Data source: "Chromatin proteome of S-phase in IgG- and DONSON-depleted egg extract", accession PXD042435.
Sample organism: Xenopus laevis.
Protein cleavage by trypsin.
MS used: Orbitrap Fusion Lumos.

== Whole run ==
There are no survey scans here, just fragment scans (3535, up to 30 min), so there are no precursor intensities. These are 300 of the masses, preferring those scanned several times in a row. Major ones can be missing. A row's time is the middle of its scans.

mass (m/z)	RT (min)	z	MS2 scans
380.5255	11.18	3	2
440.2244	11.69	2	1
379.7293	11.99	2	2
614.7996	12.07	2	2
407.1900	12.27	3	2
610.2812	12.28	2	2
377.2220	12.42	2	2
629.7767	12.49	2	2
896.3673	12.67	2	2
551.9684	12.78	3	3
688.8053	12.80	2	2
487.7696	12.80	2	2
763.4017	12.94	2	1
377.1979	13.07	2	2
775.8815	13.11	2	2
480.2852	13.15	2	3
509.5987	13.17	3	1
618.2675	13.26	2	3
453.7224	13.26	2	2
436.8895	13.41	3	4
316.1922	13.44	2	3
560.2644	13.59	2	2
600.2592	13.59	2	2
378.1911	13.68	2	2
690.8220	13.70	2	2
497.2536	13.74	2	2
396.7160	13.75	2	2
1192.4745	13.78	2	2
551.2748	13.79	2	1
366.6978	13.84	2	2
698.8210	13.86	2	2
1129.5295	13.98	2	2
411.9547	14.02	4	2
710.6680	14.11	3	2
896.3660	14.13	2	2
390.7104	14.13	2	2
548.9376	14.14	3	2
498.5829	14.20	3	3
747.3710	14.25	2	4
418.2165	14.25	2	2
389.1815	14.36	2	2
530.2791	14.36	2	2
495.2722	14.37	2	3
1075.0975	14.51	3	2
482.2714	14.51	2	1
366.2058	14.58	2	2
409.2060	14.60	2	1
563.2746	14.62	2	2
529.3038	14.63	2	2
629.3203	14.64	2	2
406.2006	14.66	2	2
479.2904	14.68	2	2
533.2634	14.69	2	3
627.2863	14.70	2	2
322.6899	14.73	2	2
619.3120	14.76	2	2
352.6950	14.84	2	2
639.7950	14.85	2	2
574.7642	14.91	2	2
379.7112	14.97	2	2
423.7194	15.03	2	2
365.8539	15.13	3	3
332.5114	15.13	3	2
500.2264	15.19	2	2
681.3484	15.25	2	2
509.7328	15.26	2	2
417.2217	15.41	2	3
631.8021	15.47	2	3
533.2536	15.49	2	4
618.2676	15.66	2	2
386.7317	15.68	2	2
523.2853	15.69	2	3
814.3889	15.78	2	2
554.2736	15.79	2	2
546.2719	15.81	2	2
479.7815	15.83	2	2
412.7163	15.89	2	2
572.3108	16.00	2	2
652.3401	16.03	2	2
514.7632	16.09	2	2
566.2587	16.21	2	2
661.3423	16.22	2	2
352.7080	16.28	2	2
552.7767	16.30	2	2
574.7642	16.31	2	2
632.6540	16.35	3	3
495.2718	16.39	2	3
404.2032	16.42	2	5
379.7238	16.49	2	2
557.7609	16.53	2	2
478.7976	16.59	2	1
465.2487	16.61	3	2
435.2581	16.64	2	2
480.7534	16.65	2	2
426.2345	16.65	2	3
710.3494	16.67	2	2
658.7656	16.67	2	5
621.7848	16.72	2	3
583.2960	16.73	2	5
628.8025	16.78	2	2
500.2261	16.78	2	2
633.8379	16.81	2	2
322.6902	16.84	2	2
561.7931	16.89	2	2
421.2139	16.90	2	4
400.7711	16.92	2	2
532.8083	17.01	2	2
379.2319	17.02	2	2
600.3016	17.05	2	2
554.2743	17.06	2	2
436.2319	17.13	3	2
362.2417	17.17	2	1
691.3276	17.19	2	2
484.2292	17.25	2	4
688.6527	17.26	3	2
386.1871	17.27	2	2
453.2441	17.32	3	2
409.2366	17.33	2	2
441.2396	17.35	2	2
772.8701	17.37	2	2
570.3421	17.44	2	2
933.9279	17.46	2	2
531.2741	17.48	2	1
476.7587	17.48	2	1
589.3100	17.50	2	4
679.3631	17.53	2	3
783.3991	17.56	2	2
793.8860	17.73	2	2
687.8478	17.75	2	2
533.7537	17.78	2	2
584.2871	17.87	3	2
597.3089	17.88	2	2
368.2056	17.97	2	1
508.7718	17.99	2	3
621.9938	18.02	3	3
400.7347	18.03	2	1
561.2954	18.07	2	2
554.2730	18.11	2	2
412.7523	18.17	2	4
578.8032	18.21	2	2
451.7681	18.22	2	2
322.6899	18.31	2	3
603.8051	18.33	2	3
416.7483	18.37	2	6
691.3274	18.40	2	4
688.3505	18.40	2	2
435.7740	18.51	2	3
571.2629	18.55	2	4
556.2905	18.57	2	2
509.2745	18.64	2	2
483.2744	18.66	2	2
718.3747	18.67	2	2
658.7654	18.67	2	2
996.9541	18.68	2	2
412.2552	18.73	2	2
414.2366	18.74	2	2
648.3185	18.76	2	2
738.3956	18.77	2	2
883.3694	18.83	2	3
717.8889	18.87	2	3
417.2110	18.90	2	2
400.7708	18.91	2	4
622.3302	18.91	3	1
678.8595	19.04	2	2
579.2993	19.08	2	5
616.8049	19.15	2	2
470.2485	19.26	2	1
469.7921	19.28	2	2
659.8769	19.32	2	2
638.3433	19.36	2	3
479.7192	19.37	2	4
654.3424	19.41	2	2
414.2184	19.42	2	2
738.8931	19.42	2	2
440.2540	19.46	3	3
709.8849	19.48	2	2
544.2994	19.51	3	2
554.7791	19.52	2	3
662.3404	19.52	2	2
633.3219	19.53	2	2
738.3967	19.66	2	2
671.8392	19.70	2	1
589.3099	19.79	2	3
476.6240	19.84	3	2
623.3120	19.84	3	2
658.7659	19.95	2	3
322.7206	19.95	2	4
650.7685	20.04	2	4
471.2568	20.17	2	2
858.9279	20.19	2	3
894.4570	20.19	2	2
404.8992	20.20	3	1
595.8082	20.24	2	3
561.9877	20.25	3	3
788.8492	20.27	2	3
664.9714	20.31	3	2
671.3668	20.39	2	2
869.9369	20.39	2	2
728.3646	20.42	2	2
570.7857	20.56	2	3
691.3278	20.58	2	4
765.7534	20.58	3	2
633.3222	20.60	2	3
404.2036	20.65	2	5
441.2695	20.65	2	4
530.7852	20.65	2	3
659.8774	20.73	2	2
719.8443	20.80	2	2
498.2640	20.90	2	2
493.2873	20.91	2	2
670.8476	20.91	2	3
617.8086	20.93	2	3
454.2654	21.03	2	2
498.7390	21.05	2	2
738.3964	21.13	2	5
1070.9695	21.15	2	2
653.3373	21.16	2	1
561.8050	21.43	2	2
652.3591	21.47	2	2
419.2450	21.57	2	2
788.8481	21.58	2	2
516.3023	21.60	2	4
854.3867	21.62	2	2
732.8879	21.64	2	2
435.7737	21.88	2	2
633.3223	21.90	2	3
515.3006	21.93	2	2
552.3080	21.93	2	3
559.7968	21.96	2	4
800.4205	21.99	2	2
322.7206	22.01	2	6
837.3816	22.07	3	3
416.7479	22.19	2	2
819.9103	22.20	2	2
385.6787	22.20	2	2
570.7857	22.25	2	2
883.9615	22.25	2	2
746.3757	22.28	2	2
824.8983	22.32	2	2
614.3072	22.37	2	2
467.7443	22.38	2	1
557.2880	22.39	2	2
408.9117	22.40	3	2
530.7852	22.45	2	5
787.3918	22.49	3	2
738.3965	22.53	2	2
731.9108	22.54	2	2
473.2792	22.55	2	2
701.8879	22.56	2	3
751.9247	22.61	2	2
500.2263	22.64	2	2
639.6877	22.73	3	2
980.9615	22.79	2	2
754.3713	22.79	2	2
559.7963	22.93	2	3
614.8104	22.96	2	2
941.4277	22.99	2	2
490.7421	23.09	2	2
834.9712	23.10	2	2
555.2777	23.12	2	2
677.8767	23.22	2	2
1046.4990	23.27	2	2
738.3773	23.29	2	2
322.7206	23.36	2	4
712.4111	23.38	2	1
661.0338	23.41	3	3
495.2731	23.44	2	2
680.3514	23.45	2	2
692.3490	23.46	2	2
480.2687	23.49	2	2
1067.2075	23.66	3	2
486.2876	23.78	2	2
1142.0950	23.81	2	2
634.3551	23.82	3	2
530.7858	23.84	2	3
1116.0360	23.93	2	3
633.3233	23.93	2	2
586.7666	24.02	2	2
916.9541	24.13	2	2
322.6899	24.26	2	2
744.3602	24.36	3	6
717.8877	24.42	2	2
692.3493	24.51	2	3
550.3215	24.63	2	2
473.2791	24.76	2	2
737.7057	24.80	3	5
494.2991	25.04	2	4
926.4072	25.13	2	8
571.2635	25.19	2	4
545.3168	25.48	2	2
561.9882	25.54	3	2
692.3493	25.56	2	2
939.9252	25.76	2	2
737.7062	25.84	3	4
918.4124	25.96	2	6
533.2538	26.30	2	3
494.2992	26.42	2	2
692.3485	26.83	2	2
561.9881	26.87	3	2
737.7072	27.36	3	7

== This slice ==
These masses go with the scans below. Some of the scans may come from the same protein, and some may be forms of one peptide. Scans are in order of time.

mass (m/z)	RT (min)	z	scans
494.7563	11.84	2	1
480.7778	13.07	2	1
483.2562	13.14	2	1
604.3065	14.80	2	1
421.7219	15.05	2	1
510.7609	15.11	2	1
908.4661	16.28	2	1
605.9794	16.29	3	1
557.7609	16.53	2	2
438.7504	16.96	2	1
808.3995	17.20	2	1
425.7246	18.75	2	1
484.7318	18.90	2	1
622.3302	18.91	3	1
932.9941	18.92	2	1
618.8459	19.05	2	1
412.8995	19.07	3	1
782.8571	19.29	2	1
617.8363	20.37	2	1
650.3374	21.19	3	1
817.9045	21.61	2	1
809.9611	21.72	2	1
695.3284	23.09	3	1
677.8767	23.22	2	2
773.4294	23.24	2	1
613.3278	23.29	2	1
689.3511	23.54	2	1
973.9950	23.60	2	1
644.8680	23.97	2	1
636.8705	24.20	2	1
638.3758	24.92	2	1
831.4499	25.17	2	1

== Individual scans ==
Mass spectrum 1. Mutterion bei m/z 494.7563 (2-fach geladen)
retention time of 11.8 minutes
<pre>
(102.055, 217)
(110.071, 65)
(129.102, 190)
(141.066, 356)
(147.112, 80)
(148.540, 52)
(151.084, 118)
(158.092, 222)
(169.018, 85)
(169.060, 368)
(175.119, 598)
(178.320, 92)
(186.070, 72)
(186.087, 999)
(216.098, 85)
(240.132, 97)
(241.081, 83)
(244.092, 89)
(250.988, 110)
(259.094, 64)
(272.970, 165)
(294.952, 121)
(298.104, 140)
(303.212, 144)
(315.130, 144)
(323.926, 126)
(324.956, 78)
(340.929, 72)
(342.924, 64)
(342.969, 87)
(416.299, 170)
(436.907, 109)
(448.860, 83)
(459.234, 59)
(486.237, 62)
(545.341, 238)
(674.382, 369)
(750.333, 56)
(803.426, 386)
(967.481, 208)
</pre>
Marked peaks:
- 175.119: y1 +R
- 303.212: y2 +K
- 416.299: y3 +L
- 545.341: y4 +E
- 674.382: y5 +E
- 803.426: y6 +E
- 459.234: y7^2+ +N
- 186.087: b2 +AN
- 315.130: b3 +E
- 169.060: b2-NH3
- 298.104: b3-NH3
- 158.092: a2
- 486.237: p-NH3^2+
- 216.098: NE-CO internal
- 241.081: EE-H2O internal
- 244.092: NE internal
- 259.094: EE internal
- 102.055: imm. E
Best candidate: ANEEELKR (99%)
Source protein: 26S proteasome non-ATPase regulatory subunit 6 (psmd6.S, Q5XGT1)

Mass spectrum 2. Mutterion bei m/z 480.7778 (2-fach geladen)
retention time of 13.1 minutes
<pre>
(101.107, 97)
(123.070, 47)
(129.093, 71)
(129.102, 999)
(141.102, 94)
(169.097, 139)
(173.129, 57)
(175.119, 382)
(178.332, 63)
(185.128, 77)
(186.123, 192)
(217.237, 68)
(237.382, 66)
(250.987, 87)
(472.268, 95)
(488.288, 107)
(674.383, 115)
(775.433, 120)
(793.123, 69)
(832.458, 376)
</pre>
Marked peaks: none made
Best candidate: no confident match

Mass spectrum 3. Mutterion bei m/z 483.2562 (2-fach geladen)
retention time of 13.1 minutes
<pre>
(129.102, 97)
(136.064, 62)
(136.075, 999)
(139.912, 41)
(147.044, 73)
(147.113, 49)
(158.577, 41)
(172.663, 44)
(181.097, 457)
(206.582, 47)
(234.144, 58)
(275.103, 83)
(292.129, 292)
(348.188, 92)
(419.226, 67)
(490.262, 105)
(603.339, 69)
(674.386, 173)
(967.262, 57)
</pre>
Marked peaks:
- 147.113: y1 +K
- 234.144: y2 +S
- 348.188: y3 +N
- 419.226: y4 +A
- 490.262: y5 +A
- 603.339: y6 +I
- 674.386: y7 +A
- 292.129: b2 +YQ
- 129.102: y1-H2O
- 275.103: b2-NH3
- 136.075: imm. Y
Best candidate: YQAIAANSK (99%)
Source protein: Erlin-2-B (erlin2-b, Q6DKC0) (or a close relative)

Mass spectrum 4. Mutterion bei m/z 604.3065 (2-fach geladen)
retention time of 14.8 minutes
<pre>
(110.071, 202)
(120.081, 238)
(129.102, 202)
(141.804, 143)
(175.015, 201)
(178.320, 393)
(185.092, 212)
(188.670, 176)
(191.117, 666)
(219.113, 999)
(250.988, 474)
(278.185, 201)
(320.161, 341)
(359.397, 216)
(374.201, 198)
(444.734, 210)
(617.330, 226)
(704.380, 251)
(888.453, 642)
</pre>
Marked peaks:
- 617.330: y6
- 704.380: y7 +S
- 888.453: y9 +PS
- 444.734: y9^2+
- 219.113: b2 +FA
- 320.161: b3 +T
- 191.117: a2
- 185.092: PS internal
- 120.081: imm. F
Best candidate: FATPSSATAAQR (90%)
Source protein: Aurora kinase B-B (aurkb-b, Q6GPL3)

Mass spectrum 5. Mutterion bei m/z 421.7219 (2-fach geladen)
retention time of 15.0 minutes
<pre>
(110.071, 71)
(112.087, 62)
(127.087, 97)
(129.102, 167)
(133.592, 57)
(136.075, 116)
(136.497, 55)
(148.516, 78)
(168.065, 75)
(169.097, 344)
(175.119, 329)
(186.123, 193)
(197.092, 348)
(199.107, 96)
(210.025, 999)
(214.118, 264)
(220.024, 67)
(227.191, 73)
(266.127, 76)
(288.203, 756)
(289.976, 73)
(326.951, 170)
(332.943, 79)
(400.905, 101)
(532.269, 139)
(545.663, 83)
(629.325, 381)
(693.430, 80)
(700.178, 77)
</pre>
Marked peaks:
- 175.119: y1 +R
- 288.203: y2 +L
- 532.269: y4 +ED
- 629.325: y5 +P
- 214.118: b2 +VN
- 197.092: b2-NH3
- 186.123: a2
- 112.087: imm. R-NH3
Best candidate: VNPEDLR (95%)
Source protein: Sister chromatid cohesion protein DCC1 (dscc1, Q6GMB0)

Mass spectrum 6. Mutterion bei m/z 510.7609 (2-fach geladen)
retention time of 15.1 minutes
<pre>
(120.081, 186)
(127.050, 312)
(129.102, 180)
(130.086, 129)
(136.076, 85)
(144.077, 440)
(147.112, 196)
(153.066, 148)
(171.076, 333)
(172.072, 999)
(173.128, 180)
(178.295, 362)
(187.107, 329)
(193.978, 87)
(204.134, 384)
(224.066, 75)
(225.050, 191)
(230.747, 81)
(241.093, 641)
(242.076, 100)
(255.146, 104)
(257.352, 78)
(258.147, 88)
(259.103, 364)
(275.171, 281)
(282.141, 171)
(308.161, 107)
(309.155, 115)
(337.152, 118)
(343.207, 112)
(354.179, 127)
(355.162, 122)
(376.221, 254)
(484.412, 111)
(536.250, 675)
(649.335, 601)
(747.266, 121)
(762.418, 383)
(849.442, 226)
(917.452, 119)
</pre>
Marked peaks:
- 147.112: y1 +K
- 204.134: y2 +G
- 275.171: y3 +A
- 376.221: y4 +T
- 536.250: y5 +C[Carbamidomethyl]
- 649.335: y6 +I
- 762.418: y7 +L
- 849.442: y8 +S
- 172.072: b2 +NG
- 259.103: b3 +S
- 129.102: y1-H2O
- 130.086: y1-NH3
- 187.107: y2-NH3
- 258.147: y3-NH3
- 241.093: b3-H2O
- 242.076: b3-NH3
- 354.179: b4-H2O
- 355.162: b4-NH3
- 144.077: a2
Best candidate: NGSLIC[Carbamidomethyl]TAGK (99%)
Source protein: a variant or close relative of Coronin (coro1c.L, A0A1L8HZY6)

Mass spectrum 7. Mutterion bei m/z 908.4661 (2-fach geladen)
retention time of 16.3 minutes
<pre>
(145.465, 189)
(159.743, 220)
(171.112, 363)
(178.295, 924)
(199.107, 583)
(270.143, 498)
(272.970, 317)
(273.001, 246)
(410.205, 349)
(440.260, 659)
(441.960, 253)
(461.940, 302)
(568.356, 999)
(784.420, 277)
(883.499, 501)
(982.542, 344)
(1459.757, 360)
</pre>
Marked peaks:
- 440.260: y4
- 568.356: y5 +K
- 784.420: y7 +TD
- 883.499: y8 +V
- 1459.757: y13
- 199.107: b2 +TP
- 270.143: b3 +A
- 410.205: b5-H2O
- 171.112: a2
Best candidate: TPASADYQVVTDKPAPR (90%)
Source protein: Nucleoporin NUP53 (XELAEV_18047247mg, A0A974BUH9)

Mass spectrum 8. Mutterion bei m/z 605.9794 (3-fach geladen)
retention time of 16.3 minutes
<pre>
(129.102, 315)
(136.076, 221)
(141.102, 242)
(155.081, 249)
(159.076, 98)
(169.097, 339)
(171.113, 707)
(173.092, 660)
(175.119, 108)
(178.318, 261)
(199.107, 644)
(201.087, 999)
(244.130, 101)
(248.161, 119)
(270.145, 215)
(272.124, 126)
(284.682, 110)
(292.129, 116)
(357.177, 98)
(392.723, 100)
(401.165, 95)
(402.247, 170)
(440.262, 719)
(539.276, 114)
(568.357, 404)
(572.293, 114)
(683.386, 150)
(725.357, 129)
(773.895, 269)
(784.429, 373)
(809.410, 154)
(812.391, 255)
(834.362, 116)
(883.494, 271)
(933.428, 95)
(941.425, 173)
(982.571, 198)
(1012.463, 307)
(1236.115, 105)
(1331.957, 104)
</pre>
Same neutral mass as scan 7, at another charge and at about the same time. Recurring here: scan 7's b2, b3, y4, y5, y7 and y8.
Marked peaks:
- 175.119: y1 +R
- 440.262: y4 +PAP
- 568.357: y5 +K
- 284.682: y5^2+
- 683.386: y6 +D
- 784.429: y7 +T
- 392.723: y7^2+
- 883.494: y8 +V
- 982.571: y9 +V
- 773.895: y14^2+
- 809.410: y15^2+ +A
- 572.293: y16^3+ +P
- 199.107: b2 +TP
- 270.145: b3 +A
- 357.177: b4 +S
- 834.362: b8
- 933.428: b9 +V
- 171.113: a2
- 141.102: PA-CO internal
- 159.076: AS internal
- 169.097: PA internal
- 244.130: DK internal
- 292.129: YQ internal
- 136.076: imm. Y
Best candidate: TPASADYQVVTDKPAPR (99%)
Source protein: Nucleoporin NUP53 (XELAEV_18047247mg, A0A974BUH9)

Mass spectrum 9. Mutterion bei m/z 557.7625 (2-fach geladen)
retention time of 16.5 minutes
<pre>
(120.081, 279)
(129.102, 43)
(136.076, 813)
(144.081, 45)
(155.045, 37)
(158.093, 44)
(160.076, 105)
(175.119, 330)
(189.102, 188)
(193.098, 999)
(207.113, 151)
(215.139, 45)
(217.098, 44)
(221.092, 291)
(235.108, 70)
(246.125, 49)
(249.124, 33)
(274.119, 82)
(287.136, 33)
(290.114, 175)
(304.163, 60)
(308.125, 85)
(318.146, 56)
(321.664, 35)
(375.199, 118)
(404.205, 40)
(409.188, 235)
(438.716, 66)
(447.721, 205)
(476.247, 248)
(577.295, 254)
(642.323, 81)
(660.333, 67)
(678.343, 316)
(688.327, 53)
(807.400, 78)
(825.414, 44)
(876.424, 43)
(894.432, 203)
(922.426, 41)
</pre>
Marked peaks: none made
Best candidate: no reliable match

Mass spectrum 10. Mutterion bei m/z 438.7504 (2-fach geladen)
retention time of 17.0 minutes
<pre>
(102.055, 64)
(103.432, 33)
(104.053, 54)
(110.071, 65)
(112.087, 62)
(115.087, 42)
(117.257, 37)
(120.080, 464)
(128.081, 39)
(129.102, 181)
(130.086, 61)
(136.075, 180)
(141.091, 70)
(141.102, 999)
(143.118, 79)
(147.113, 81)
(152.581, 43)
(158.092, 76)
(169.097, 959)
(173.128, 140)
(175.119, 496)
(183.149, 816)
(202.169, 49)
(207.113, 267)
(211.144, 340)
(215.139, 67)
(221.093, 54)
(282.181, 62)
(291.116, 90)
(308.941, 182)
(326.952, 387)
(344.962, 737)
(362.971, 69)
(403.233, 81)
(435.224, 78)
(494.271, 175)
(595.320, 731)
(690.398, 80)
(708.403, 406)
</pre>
Marked peaks:
- 175.119: y1 +R
- 494.271: y4 +GYV
- 595.320: y5 +T
- 708.403: y6 +L
- 403.233: y7^2+ +P
- 169.097: b2 +AP
- 282.181: b3 +L
- 158.092: y1-NH3
- 690.398: y6-H2O
- 141.102: a2
- 183.149: PL-CO internal
- 211.144: PL internal
- 215.139: LT internal
- 221.093: GY internal
- 435.224: LTGY internal
- 112.087: imm. R-NH3
- 136.075: imm. Y
Best candidate: APLTGYVR (85%)
Source protein: High mobility group protein 20A (hmg20a, Q6AZF8)

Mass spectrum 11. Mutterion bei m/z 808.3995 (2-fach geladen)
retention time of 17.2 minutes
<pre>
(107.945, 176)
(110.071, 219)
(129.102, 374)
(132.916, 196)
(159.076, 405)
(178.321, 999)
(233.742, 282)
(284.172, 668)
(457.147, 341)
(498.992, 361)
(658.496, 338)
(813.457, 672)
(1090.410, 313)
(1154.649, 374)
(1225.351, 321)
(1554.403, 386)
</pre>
Marked peaks:
- 284.172: y2 +HK
- 813.457: y7
- 159.076: b2 +AS
- 129.102: y1-H2O
- 110.071: imm. H
Best candidate: ASSDTNNITLDSLHK (60%)
Source protein: Actin-related protein 2/3 complex subunit 1B-A (arpc1b-a, Q7ZXD5) (or a close relative), if the peptide is right

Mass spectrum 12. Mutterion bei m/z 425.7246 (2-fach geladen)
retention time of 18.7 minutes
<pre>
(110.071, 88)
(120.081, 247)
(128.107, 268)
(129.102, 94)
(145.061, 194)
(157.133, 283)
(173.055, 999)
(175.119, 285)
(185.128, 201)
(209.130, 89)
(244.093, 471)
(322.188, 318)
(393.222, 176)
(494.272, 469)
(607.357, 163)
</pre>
Marked peaks:
- 175.119: y1 +R
- 322.188: y2 +F
- 393.222: y3 +A
- 494.272: y4 +T
- 607.357: y5 +L
- 173.055: b2 +DG
- 244.093: b3 +A
- 145.061: a2
- 157.133: AL-CO internal
- 185.128: AL internal
- 120.081: imm. F
Best candidate: DGALTAFR (99%)
Source protein: 26S proteasome non-ATPase regulatory subunit 6 (psmd6.S, Q5XGT1)

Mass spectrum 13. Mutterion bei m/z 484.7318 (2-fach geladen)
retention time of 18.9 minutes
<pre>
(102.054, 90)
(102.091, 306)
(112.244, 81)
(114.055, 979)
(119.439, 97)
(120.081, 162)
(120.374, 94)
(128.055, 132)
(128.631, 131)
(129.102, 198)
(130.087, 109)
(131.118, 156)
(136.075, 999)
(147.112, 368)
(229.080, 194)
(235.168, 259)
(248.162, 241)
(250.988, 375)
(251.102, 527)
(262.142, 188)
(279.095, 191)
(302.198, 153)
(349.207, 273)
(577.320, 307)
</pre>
Marked peaks:
- 147.112: y1 +K
- 248.162: y2 +T
- 349.207: y3 +T
- 577.320: y5 +DL
- 114.055: b1 +[Acetyl]-A
- 229.080: b2 +D
- 129.102: y1-H2O
- 130.087: y1-NH3
- 251.102: DY-CO internal
- 279.095: DY internal
- 136.075: imm. Y
Best candidate: [Acetyl]-ADYDLTTK (99%)
Source protein: Eukaryotic translation initiation factor 3 subunit E-A (eif3e-a, Q05AY2)

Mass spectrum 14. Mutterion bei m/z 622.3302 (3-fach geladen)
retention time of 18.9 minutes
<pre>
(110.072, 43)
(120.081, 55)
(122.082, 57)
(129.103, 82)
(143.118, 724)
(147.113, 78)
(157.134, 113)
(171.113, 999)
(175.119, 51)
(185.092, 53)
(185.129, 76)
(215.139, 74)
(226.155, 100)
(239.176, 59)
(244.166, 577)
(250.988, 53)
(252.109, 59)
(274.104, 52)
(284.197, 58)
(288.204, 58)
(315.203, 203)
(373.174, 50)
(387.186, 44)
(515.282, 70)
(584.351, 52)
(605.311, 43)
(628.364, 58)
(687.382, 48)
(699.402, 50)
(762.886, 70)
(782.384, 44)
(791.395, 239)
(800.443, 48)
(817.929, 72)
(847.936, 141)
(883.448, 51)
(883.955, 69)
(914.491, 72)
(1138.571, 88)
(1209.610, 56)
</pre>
Marked peaks:
- 147.113: y1 +K
- 244.166: y2 +P
- 315.203: y3 +A
- 515.282: y5 +AE
- 628.364: y6 +L
- 699.402: y7 +A
- 800.443: y8 +T
- 914.491: y9 +N
- 1138.571: y11 +SH
- 1209.610: y12 +A
- 605.311: y12^2+
- 762.886: y15^2+ +TDV
- 791.395: y16^2+ +G
- 847.936: y17^2+ +L
- 883.448: y18^2+ +A
- 171.113: b2 +VA
- 284.197: b3 +L
- 129.103: y1-H2O
- 226.155: y2-H2O
- 782.384: y16-H2O^2+
- 143.118: a2
- 157.134: AL-CO internal
- 185.129: AL internal
- 252.109: HN internal
- 274.104: GTD internal
- 373.174: GTDV internal
- 387.186: LGTD internal
- 110.072: imm. H
- 883.955: y18^2+ 13C
Best candidate: VALGTDVASHNTALAEAPK (99%)
Source protein: Aurora kinase B-B (aurkb-b, Q6GPL3)

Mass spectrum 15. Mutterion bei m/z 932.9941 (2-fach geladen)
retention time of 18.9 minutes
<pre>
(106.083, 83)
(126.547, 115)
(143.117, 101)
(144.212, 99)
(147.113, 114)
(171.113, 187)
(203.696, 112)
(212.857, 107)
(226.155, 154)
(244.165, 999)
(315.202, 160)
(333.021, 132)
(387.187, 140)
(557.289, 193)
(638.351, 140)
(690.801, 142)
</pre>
Same neutral mass as scan 14, at another charge and at about the same time. Shared peaks include that scan's b2, y1, y2 and y3.
Marked peaks:
- 147.113: y1 +K
- 244.165: y2 +P
- 315.202: y3 +A
- 171.113: b2 +VA
- 557.289: b6
- 226.155: y2-H2O
- 638.351: b7-H2O
- 143.117: a2
- 387.187: LGTD internal
Best candidate: VALGTDVASHNTALAEAPK (90%)
Source protein: Aurora kinase B-B (aurkb-b, Q6GPL3)

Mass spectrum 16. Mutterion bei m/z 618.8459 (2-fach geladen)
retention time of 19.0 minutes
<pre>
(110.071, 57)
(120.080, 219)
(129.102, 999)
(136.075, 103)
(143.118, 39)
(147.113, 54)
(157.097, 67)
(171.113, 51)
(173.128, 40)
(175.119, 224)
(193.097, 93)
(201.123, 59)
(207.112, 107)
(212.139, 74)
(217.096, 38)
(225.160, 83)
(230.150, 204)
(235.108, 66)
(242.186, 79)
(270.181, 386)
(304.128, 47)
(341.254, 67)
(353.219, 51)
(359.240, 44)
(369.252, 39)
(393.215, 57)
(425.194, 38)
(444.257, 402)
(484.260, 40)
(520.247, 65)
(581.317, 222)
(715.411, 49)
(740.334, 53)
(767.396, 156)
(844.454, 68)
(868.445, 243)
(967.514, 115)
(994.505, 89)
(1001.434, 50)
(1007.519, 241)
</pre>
Marked peaks:
- 175.119: y1 +R
- 444.257: y4 +PTA
- 581.317: y5 +H
- 767.396: y6 +W
- 868.445: y7 +T
- 967.514: y8 +V
- 484.260: y8^2+
- 157.097: b2 +VG
- 270.181: b3 +I
- 369.252: b4 +V
- 129.102: a2
- 242.186: a3
- 341.254: a4
- 143.118: GI-CO internal
- 171.113: GI internal
- 173.128: VT-CO internal
- 201.123: VT internal
- 425.194: TWH internal
- 110.071: imm. H
Best candidate: VGIVTWHPTAR (99%)
Source protein: Coronin (coro1c.L, A0A1L8HZY6)
Likely co-fragmented peptide: TKYENELALR (2+), giving b2 230.150, y3 359.240, b3 393.215, y6 715.411, y7 844.454, y8 1007.519

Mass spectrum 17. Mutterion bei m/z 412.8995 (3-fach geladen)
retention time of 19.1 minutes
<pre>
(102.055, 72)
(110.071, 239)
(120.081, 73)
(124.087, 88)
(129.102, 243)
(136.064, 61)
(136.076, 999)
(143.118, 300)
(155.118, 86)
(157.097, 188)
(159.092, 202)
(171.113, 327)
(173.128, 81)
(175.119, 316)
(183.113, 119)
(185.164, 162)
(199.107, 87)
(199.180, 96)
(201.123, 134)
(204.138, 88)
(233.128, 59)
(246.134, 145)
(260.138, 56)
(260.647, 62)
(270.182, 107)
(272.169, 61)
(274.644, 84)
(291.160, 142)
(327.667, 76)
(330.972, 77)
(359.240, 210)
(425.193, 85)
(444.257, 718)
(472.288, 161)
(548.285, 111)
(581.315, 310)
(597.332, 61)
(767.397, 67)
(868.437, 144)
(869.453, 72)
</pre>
The same neutral mass as scan 16, at another charge and at about the same time. Recurring here: that scan's b2, b3, y1, y4, y5, y6 and y7.
Marked peaks:
- 175.119: y1 +R
- 444.257: y4 +PTA
- 581.315: y5 +H
- 291.160: y5^2+
- 767.397: y6 +W
- 868.437: y7 +T
- 157.097: b2 +VG
- 270.182: b3 +I
- 129.102: a2
- 425.193: TWH internal
- 110.071: imm. H
- 159.092: imm. W
Best candidate: VGIVTWHPTAR (99%)
Source protein: Coronin (coro1c.L, A0A1L8HZY6)

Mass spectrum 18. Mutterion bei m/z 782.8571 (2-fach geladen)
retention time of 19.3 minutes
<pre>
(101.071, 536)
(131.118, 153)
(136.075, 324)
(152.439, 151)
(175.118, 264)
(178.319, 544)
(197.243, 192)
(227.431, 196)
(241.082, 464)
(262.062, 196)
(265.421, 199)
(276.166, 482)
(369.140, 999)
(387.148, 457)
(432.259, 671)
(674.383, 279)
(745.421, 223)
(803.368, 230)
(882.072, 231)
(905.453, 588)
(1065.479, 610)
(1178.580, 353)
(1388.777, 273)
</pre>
Marked peaks:
- 175.118: y1 +R
- 276.166: y2 +T
- 432.259: y4 +GV
- 674.383: y6 +EL
- 745.421: y7 +A
- 905.453: y8 +C[Carbamidomethyl]
- 1065.479: y9 +C[Carbamidomethyl]
- 1178.580: y10 +L
- 387.148: b3 +EEQ
- 241.082: b2-H2O
- 369.140: b3-H2O
- 101.071: imm. Q
Best candidate: EEQLC[Carbamidomethyl]C[Carbamidomethyl]AELGVTR (99%)
Source protein: Histone-lysine N-methyltransferase SUV39H1 (suv39h1, Q6NRE8)

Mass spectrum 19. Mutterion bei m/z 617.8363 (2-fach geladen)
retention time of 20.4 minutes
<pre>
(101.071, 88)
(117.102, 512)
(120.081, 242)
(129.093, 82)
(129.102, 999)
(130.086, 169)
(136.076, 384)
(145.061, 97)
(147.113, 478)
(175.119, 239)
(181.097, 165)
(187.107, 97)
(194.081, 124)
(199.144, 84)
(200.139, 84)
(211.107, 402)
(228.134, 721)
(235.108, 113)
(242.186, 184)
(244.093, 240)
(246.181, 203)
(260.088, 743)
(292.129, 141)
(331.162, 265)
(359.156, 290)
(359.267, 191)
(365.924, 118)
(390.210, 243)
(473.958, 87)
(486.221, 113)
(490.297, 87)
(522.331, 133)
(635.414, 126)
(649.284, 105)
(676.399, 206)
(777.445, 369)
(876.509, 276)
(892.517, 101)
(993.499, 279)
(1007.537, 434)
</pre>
Marked peaks:
- 147.113: y1 +K
- 246.181: y2 +V
- 359.267: y3 +L
- 522.331: y4 +Y
- 635.414: y5 +L
- 892.517: y7 +QE
- 1007.537: y8 +D
- 228.134: b2 +VQ
- 129.102: y1-H2O
- 130.086: y1-NH3
- 211.107: b2-NH3
- 200.139: a2
- 486.221: DQEL internal
- 101.071: imm. Q
- 136.076: imm. Y
Best candidate: VQDQELYLVK (99%)
Source protein: Histone-lysine N-methyltransferase SUV39H1 (suv39h1, Q6NRE8)

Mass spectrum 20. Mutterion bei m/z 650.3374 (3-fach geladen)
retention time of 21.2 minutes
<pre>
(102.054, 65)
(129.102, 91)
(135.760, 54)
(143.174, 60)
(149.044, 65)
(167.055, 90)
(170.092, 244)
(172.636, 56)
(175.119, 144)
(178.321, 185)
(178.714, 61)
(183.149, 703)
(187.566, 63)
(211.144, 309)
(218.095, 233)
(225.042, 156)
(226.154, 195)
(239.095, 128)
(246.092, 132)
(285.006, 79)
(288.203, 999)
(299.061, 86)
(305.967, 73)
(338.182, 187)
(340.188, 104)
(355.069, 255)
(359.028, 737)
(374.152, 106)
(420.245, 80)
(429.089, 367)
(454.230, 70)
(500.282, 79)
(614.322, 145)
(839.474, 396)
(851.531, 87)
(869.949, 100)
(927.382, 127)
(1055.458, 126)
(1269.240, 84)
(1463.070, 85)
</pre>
Marked peaks:
- 175.119: y1 +R
- 288.203: y2 +L
- 500.282: y4 +PD
- 614.322: y5 +N
- 839.474: y7 +PK
- 420.245: y7^2+
- 211.144: b2 +PL
- 340.188: b3 +E
- 454.230: b4 +N
- 183.149: a2
- 226.154: PK internal
- 102.054: imm. E
Best candidate: PLENLDEEGLPKNPDLR (99%)
Source protein: 26S proteasome non-ATPase regulatory subunit 6 (psmd6.S, Q5XGT1)

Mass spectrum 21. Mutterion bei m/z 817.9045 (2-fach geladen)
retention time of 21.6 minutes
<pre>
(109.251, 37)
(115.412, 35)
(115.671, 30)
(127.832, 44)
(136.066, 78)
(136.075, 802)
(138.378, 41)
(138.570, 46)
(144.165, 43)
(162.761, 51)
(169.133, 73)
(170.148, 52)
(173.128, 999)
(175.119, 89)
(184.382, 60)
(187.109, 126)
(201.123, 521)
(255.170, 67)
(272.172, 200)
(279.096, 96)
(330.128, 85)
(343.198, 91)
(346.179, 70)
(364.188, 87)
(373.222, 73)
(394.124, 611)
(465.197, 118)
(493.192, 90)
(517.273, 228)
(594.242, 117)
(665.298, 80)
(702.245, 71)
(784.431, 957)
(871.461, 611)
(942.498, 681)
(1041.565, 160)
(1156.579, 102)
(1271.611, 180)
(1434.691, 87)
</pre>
Marked peaks:
- 175.119: y1 +R
- 272.172: y2 +P
- 373.222: y3 +T
- 517.273: y5 +GS
- 784.431: y8 +PGL
- 871.461: y9 +S
- 942.498: y10 +A
- 1041.565: y11 +V
- 1271.611: y13 +DD
- 1434.691: y14 +Y
- 201.123: b2 +SI
- 364.188: b3 +Y
- 594.242: b5 +DD
- 346.179: b3-H2O
- 173.128: a2
- 279.096: YD internal
- 330.128: DDV internal
- 394.124: YDD internal
- 493.192: YDDV internal
- 136.075: imm. Y
Best candidate: SIYDDVASPGLGSTPR (99%)
Source protein: Nucleoporin NUP53 (I1VEB0)

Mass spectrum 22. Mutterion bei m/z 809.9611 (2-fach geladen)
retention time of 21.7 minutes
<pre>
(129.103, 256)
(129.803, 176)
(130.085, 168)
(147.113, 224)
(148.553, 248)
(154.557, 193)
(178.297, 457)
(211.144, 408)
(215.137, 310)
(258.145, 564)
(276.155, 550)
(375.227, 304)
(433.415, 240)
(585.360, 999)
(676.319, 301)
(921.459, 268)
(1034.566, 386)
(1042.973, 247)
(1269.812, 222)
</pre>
Marked peaks:
- 147.113: y1 +K
- 276.155: y2 +E
- 375.227: y3 +V
- 585.360: y5 +PL
- 215.137: b2 +TL
- 1034.566: b9
- 129.103: y1-H2O
- 130.085: y1-NH3
- 258.145: y2-H2O
- 211.144: IP internal
Best candidate: TLAEHQQLIPLVEK (90%)
Source protein: Ubiquitin carboxyl-terminal hydrolase (uchl5.L, Q0D260)

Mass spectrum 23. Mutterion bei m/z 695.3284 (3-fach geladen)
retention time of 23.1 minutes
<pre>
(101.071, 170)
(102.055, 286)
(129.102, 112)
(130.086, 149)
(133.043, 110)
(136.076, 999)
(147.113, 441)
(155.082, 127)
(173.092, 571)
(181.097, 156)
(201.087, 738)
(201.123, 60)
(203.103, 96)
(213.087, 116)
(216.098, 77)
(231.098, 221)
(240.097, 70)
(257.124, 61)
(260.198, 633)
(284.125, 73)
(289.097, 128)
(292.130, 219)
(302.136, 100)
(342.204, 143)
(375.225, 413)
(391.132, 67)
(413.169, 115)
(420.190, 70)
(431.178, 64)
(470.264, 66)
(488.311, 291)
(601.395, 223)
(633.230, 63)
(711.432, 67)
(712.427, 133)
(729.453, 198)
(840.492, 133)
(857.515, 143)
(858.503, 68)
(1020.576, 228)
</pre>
Marked peaks: none made
Best candidate: not identified

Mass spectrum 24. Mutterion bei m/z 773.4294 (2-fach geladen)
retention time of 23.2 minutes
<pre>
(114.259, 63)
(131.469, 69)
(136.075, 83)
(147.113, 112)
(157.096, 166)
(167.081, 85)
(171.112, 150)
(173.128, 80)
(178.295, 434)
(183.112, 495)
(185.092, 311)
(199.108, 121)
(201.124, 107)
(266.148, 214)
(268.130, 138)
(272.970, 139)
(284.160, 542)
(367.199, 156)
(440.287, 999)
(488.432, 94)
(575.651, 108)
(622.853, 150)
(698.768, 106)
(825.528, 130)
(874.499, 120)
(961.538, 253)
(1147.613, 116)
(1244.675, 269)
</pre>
Marked peaks:
- 147.113: y1 +K
- 440.287: y4 +PPV
- 874.499: y8
- 961.538: y9 +S
- 1147.613: y11 +SV
- 1244.675: y12 +P
- 622.853: y12^2+
- 201.124: b2 +VT
- 183.112: b2-H2O
- 284.160: b3-H2O
- 173.128: a2
- 157.096: PS-CO internal
- 167.081: PS-H2O internal
- 171.112: TP-CO internal
- 185.092: PS internal
- 199.108: TP internal
Best candidate: VTTPSVSSVFTPPVK (99%)
Source protein: Nucleoporin NUP53 (XELAEV_18047247mg, A0A974BUH9)

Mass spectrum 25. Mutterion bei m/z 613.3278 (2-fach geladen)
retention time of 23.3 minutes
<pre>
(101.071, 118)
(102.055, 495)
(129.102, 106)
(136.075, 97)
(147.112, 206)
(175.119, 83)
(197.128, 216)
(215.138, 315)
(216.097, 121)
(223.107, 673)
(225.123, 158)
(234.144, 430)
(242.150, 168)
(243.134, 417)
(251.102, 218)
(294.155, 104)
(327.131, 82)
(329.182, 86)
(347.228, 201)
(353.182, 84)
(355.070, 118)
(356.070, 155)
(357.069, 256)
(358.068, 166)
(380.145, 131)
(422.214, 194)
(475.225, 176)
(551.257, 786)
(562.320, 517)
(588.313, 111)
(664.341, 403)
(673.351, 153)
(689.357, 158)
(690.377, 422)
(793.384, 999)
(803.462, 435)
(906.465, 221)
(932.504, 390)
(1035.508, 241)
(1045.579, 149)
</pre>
Marked peaks: none made
Best candidate: unknown

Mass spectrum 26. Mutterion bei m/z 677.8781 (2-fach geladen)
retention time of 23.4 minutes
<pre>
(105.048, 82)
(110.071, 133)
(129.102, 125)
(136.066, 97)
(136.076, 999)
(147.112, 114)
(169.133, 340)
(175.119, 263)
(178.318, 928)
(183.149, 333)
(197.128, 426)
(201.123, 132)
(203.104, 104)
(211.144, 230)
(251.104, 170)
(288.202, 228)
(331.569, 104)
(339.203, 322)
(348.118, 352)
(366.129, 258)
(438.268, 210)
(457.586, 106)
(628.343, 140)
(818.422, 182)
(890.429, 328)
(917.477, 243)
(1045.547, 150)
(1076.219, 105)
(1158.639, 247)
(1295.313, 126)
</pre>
Marked peaks:
- 175.119: y1 +R
- 288.202: y2 +L
- 818.422: y6
- 917.477: y7 +V
- 1045.547: y8 +Q
- 1158.639: y9 +L
- 628.343: y10^2+ +P
- 197.128: b2 +VP
- 438.268: b4 +LQ
- 169.133: a2
- 339.203: PLQ internal
Best candidate: VPLQVC[Carbamidomethyl]LQELR (99%)
Source protein: Sister chromatid cohesion protein DCC1 (dscc1, Q6GMB0)

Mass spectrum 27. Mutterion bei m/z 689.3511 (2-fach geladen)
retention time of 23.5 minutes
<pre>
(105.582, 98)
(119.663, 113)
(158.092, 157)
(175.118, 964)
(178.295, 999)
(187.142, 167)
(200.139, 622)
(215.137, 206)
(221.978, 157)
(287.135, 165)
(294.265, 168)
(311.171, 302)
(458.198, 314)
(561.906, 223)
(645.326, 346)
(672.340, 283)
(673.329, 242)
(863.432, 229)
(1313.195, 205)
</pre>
Marked peaks: none made
Best candidate: none found

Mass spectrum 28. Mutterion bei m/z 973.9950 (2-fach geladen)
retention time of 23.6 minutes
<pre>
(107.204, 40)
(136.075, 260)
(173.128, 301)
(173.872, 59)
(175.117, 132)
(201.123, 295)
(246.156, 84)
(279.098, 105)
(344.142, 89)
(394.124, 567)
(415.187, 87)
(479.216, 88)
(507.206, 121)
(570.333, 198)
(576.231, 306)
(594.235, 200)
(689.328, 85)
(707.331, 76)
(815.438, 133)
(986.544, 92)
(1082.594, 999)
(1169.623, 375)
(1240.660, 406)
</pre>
Marked peaks:
- 175.117: y1 +R
- 246.156: y2 +A
- 570.333: y5 +PLN
- 815.438: y8 +GST
- 1082.594: y11 +PGL
- 1169.623: y12 +S
- 1240.660: y13 +A
- 201.123: b2 +SI
- 479.216: b4 +YD
- 594.235: b5 +D
- 707.331: b6 +I
- 576.231: b5-H2O
- 173.128: a2
- 279.098: YD internal
- 344.142: DDI internal
- 394.124: YDD internal
- 507.206: IYDD internal
- 136.075: imm. Y
Best candidate: SIYDDIASPGLGSTPLNAR (99%)
Source protein: Nucleoporin NUP53 (XELAEV_18047247mg, A0A974BUH9)

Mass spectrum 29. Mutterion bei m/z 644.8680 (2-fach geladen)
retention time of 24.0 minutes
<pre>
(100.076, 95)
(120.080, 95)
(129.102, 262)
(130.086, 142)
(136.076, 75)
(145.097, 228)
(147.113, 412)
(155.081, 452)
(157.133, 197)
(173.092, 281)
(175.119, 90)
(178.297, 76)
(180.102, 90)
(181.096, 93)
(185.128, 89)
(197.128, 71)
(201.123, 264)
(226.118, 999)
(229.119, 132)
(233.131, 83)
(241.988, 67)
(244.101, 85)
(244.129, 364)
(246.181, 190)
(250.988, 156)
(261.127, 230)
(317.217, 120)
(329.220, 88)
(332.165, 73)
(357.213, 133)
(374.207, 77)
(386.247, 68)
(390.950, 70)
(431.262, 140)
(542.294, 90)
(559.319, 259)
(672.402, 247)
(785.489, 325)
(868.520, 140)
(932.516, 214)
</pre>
Marked peaks:
- 147.113: y1 +K
- 246.181: y2 +V
- 317.217: y3 +A
- 431.262: y4 +N
- 559.319: y5 +Q
- 672.402: y6 +L
- 785.489: y7 +L
- 932.516: y8 +M[Oxidation]
- 173.092: b2 +AT
- 244.129: b3 +A
- 357.213: b4 +L
- 129.102: y1-H2O
- 130.086: y1-NH3
- 542.294: y5-NH3
- 868.520: y8-CH4SO
- 155.081: b2-H2O
- 226.118: b3-H2O
- 145.097: a2
- 329.220: a4
- 157.133: AL-CO internal
- 185.128: AL internal
- 233.131: LM[Oxidation]-CO internal
- 261.127: LM[Oxidation] internal
- 332.165: ALM[Oxidation] internal
- 374.207: LM[Oxidation]L internal
Best candidate: ATALM[Oxidation]LLQNAVK (99%)
Source protein: Sister chromatid cohesion protein DCC1 (dscc1, Q6GMB0)

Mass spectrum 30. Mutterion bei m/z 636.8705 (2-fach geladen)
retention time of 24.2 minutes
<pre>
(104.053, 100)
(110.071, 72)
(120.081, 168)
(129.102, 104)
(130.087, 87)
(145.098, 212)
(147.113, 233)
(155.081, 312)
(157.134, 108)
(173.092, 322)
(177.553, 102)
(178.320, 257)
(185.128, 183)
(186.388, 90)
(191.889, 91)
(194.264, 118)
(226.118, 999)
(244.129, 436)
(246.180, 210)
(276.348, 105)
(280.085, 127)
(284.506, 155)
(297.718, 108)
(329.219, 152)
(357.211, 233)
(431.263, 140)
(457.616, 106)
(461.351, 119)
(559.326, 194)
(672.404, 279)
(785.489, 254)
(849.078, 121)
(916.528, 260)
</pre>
Against scan 29, this peptide measures about 16.00 Da lighter. Recurring here: that scan's b3, b4, y1, y2, y4, y5, y6 and y7. Moved by the same mass: scan 29's y8 to 916.528.
Marked peaks:
- 147.113: y1 +K
- 246.180: y2 +V
- 431.263: y4 +NA
- 559.326: y5 +Q
- 672.404: y6 +L
- 785.489: y7 +L
- 916.528: y8 +M
- 173.092: b2 +AT
- 244.129: b3 +A
- 357.211: b4 +L
- 129.102: y1-H2O
- 130.087: y1-NH3
- 155.081: b2-H2O
- 226.118: b3-H2O
- 145.098: a2
- 329.219: a4
- 157.134: AL-CO internal
- 185.128: AL internal
- 104.053: imm. M
Best candidate: ATALMLLQNAVK (99%)
Source protein: Sister chromatid cohesion protein DCC1 (dscc1, Q6GMB0)

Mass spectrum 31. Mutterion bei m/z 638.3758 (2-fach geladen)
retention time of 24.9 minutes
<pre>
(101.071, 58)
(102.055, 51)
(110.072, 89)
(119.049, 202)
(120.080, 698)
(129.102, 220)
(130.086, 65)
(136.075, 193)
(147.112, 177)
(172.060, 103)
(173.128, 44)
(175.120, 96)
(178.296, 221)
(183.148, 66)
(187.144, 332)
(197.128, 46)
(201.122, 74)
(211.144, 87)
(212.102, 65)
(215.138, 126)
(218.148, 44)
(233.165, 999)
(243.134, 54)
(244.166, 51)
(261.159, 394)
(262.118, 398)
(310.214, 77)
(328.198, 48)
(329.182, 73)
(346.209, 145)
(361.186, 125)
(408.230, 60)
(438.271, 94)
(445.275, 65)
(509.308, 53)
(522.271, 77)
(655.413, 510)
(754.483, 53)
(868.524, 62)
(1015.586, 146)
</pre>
Marked peaks:
- 147.112: y1 +K
- 218.148: y2 +A
- 346.209: y3 +Q
- 445.275: y4 +V
- 655.413: y6 +PL
- 754.483: y7 +V
- 868.524: y8 +N
- 1015.586: y9 +F
- 261.159: b2 +FI
- 408.230: b3 +F
- 522.271: b4 +N
- 129.102: y1-H2O
- 130.086: y1-NH3
- 201.122: y2-NH3
- 328.198: y3-H2O
- 329.182: y3-NH3
- 233.165: a2
- 183.148: PL-CO internal
- 197.128: VP internal
- 211.144: PL internal
- 262.118: FN internal
- 310.214: VPL internal
- 361.186: FNV internal
- 438.271: PLVQ internal
- 509.308: PLVQA internal
- 101.071: imm. Q
- 120.080: imm. F
Best candidate: FIFNVPLVQAK (99%)
Source protein: Uncharacterized protein LOC108697634 isoform X1 (LOC108697634, A0A8J1LCS8)

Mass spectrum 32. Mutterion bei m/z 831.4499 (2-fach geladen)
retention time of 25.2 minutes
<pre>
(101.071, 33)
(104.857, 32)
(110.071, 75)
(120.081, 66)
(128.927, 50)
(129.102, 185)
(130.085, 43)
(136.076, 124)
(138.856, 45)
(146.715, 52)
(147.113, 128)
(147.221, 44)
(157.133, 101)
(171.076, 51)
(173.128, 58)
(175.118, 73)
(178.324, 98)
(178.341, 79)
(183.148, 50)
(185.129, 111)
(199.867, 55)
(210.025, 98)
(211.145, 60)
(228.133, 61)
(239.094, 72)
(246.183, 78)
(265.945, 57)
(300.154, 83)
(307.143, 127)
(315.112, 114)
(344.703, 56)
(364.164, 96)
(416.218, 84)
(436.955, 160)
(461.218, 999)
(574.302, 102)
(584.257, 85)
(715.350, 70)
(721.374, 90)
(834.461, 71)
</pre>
Marked peaks:
- 147.113: y1 +K
- 307.143: y2 +C[Carbamidomethyl]
- 364.164: y3 +G
- 461.218: y4 +P
- 574.302: y5 +I
- 721.374: y6 +F
- 834.461: y7 +L
- 185.129: b2 +IA
- 300.154: b3 +D
- 129.102: y1-H2O
- 130.085: y1-NH3
- 157.133: a2
- 183.148: IP-CO internal
- 211.145: IP internal
- 228.133: NL internal
- 315.112: PGC[Carbamidomethyl] internal
- 120.081: imm. F
Best candidate: IADTSNLLLFIPGC[Carbamidomethyl]K (99%)
Source protein: Sister chromatid cohesion protein DCC1 (dscc1, Q6GMB0)

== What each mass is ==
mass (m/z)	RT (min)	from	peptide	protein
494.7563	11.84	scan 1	ANEEELKR	psmd6.S
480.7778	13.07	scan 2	unlabelled	-
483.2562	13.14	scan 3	YQAIAANSK	erlin2-b (or a close relative)
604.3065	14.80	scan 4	FATPSSATAAQR	aurkb-b
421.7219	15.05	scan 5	VNPEDLR	dscc1
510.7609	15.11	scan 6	NGSLIC[Carbamidomethyl]TAGK	a variant or close relative of coro1c.L
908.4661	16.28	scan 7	TPASADYQVVTDKPAPR	Nucleoporin NUP53 (A0A974BUH9)
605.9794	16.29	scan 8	TPASADYQVVTDKPAPR	Nucleoporin NUP53 (A0A974BUH9)
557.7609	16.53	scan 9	unlabelled	-
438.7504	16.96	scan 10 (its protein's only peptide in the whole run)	APLTGYVR	hmg20a (rests on one peptide)
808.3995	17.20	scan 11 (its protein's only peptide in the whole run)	ASSDTNNITLDSLHK (uncertain)	arpc1b-a (or a close relative), if the peptide is right (rests on one peptide)
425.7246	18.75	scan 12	DGALTAFR	psmd6.S
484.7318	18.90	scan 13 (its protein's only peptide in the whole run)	[Acetyl]-ADYDLTTK	eif3e-a (rests on one peptide)
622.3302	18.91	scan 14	VALGTDVASHNTALAEAPK	aurkb-b
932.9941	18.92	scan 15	VALGTDVASHNTALAEAPK	aurkb-b
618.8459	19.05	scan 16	VGIVTWHPTAR	coro1c.L
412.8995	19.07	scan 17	VGIVTWHPTAR	coro1c.L
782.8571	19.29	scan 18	EEQLC[Carbamidomethyl]C[Carbamidomethyl]AELGVTR	suv39h1
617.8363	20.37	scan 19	VQDQELYLVK	suv39h1
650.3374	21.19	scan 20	PLENLDEEGLPKNPDLR	psmd6.S
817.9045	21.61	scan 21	SIYDDVASPGLGSTPR	Nucleoporin NUP53 (I1VEB0)
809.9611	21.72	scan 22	TLAEHQQLIPLVEK	uchl5.L
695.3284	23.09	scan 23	unlabelled	-
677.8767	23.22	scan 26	VPLQVC[Carbamidomethyl]LQELR	dscc1
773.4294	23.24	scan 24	VTTPSVSSVFTPPVK	Nucleoporin NUP53 (A0A974BUH9)
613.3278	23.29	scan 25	unlabelled	-
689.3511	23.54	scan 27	unlabelled	-
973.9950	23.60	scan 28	SIYDDIASPGLGSTPLNAR	Nucleoporin NUP53 (A0A974BUH9)
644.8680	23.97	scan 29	ATALM[Oxidation]LLQNAVK	dscc1
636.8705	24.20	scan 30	ATALMLLQNAVK	dscc1
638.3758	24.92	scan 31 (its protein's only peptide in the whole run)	FIFNVPLVQAK	Uncharacterized protein LOC108697634 isoform X1 (A0A8J1LCS8) (rests on one peptide)
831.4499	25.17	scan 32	IADTSNLLLFIPGC[Carbamidomethyl]K	dscc1

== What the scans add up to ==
- Scans 1, 12 and 20: 3 peptides of 26S proteasome non-ATPase regulatory subunit 6 (psmd6.S, Q5XGT1). These scans cover residues 2-18, 76-83 and 118-125 of its 389 residues.
- Scans 4, 14 and 15: 2 peptides of Aurora kinase B-B (aurkb-b, Q6GPL3). These scans cover residues 22-33 and 74-92 of its 368 residues.
- Scans 5, 26, 29, 30 and 32: 4 peptides of Sister chromatid cohesion protein DCC1 (dscc1, Q6GMB0). These scans cover residues 17-23, 82-96, 221-231 and 268-279 of its 390 residues.
- Scans 6, 16 and 17: 2 peptides of Coronin (coro1c.L, A0A1L8HZY6) or of its close relatives.
- Scans 7, 8, 24 and 28: 3 peptides of Nucleoporin NUP53 (XELAEV_18047247mg, A0A974BUH9). These scans cover residues 86-104, 259-273 and 299-315 of its 331 residues.
- Scans 18 and 19: 2 peptides of Histone-lysine N-methyltransferase SUV39H1 (suv39h1, Q6NRE8). These scans cover residues 28-40 and 57-66 of its 421 residues.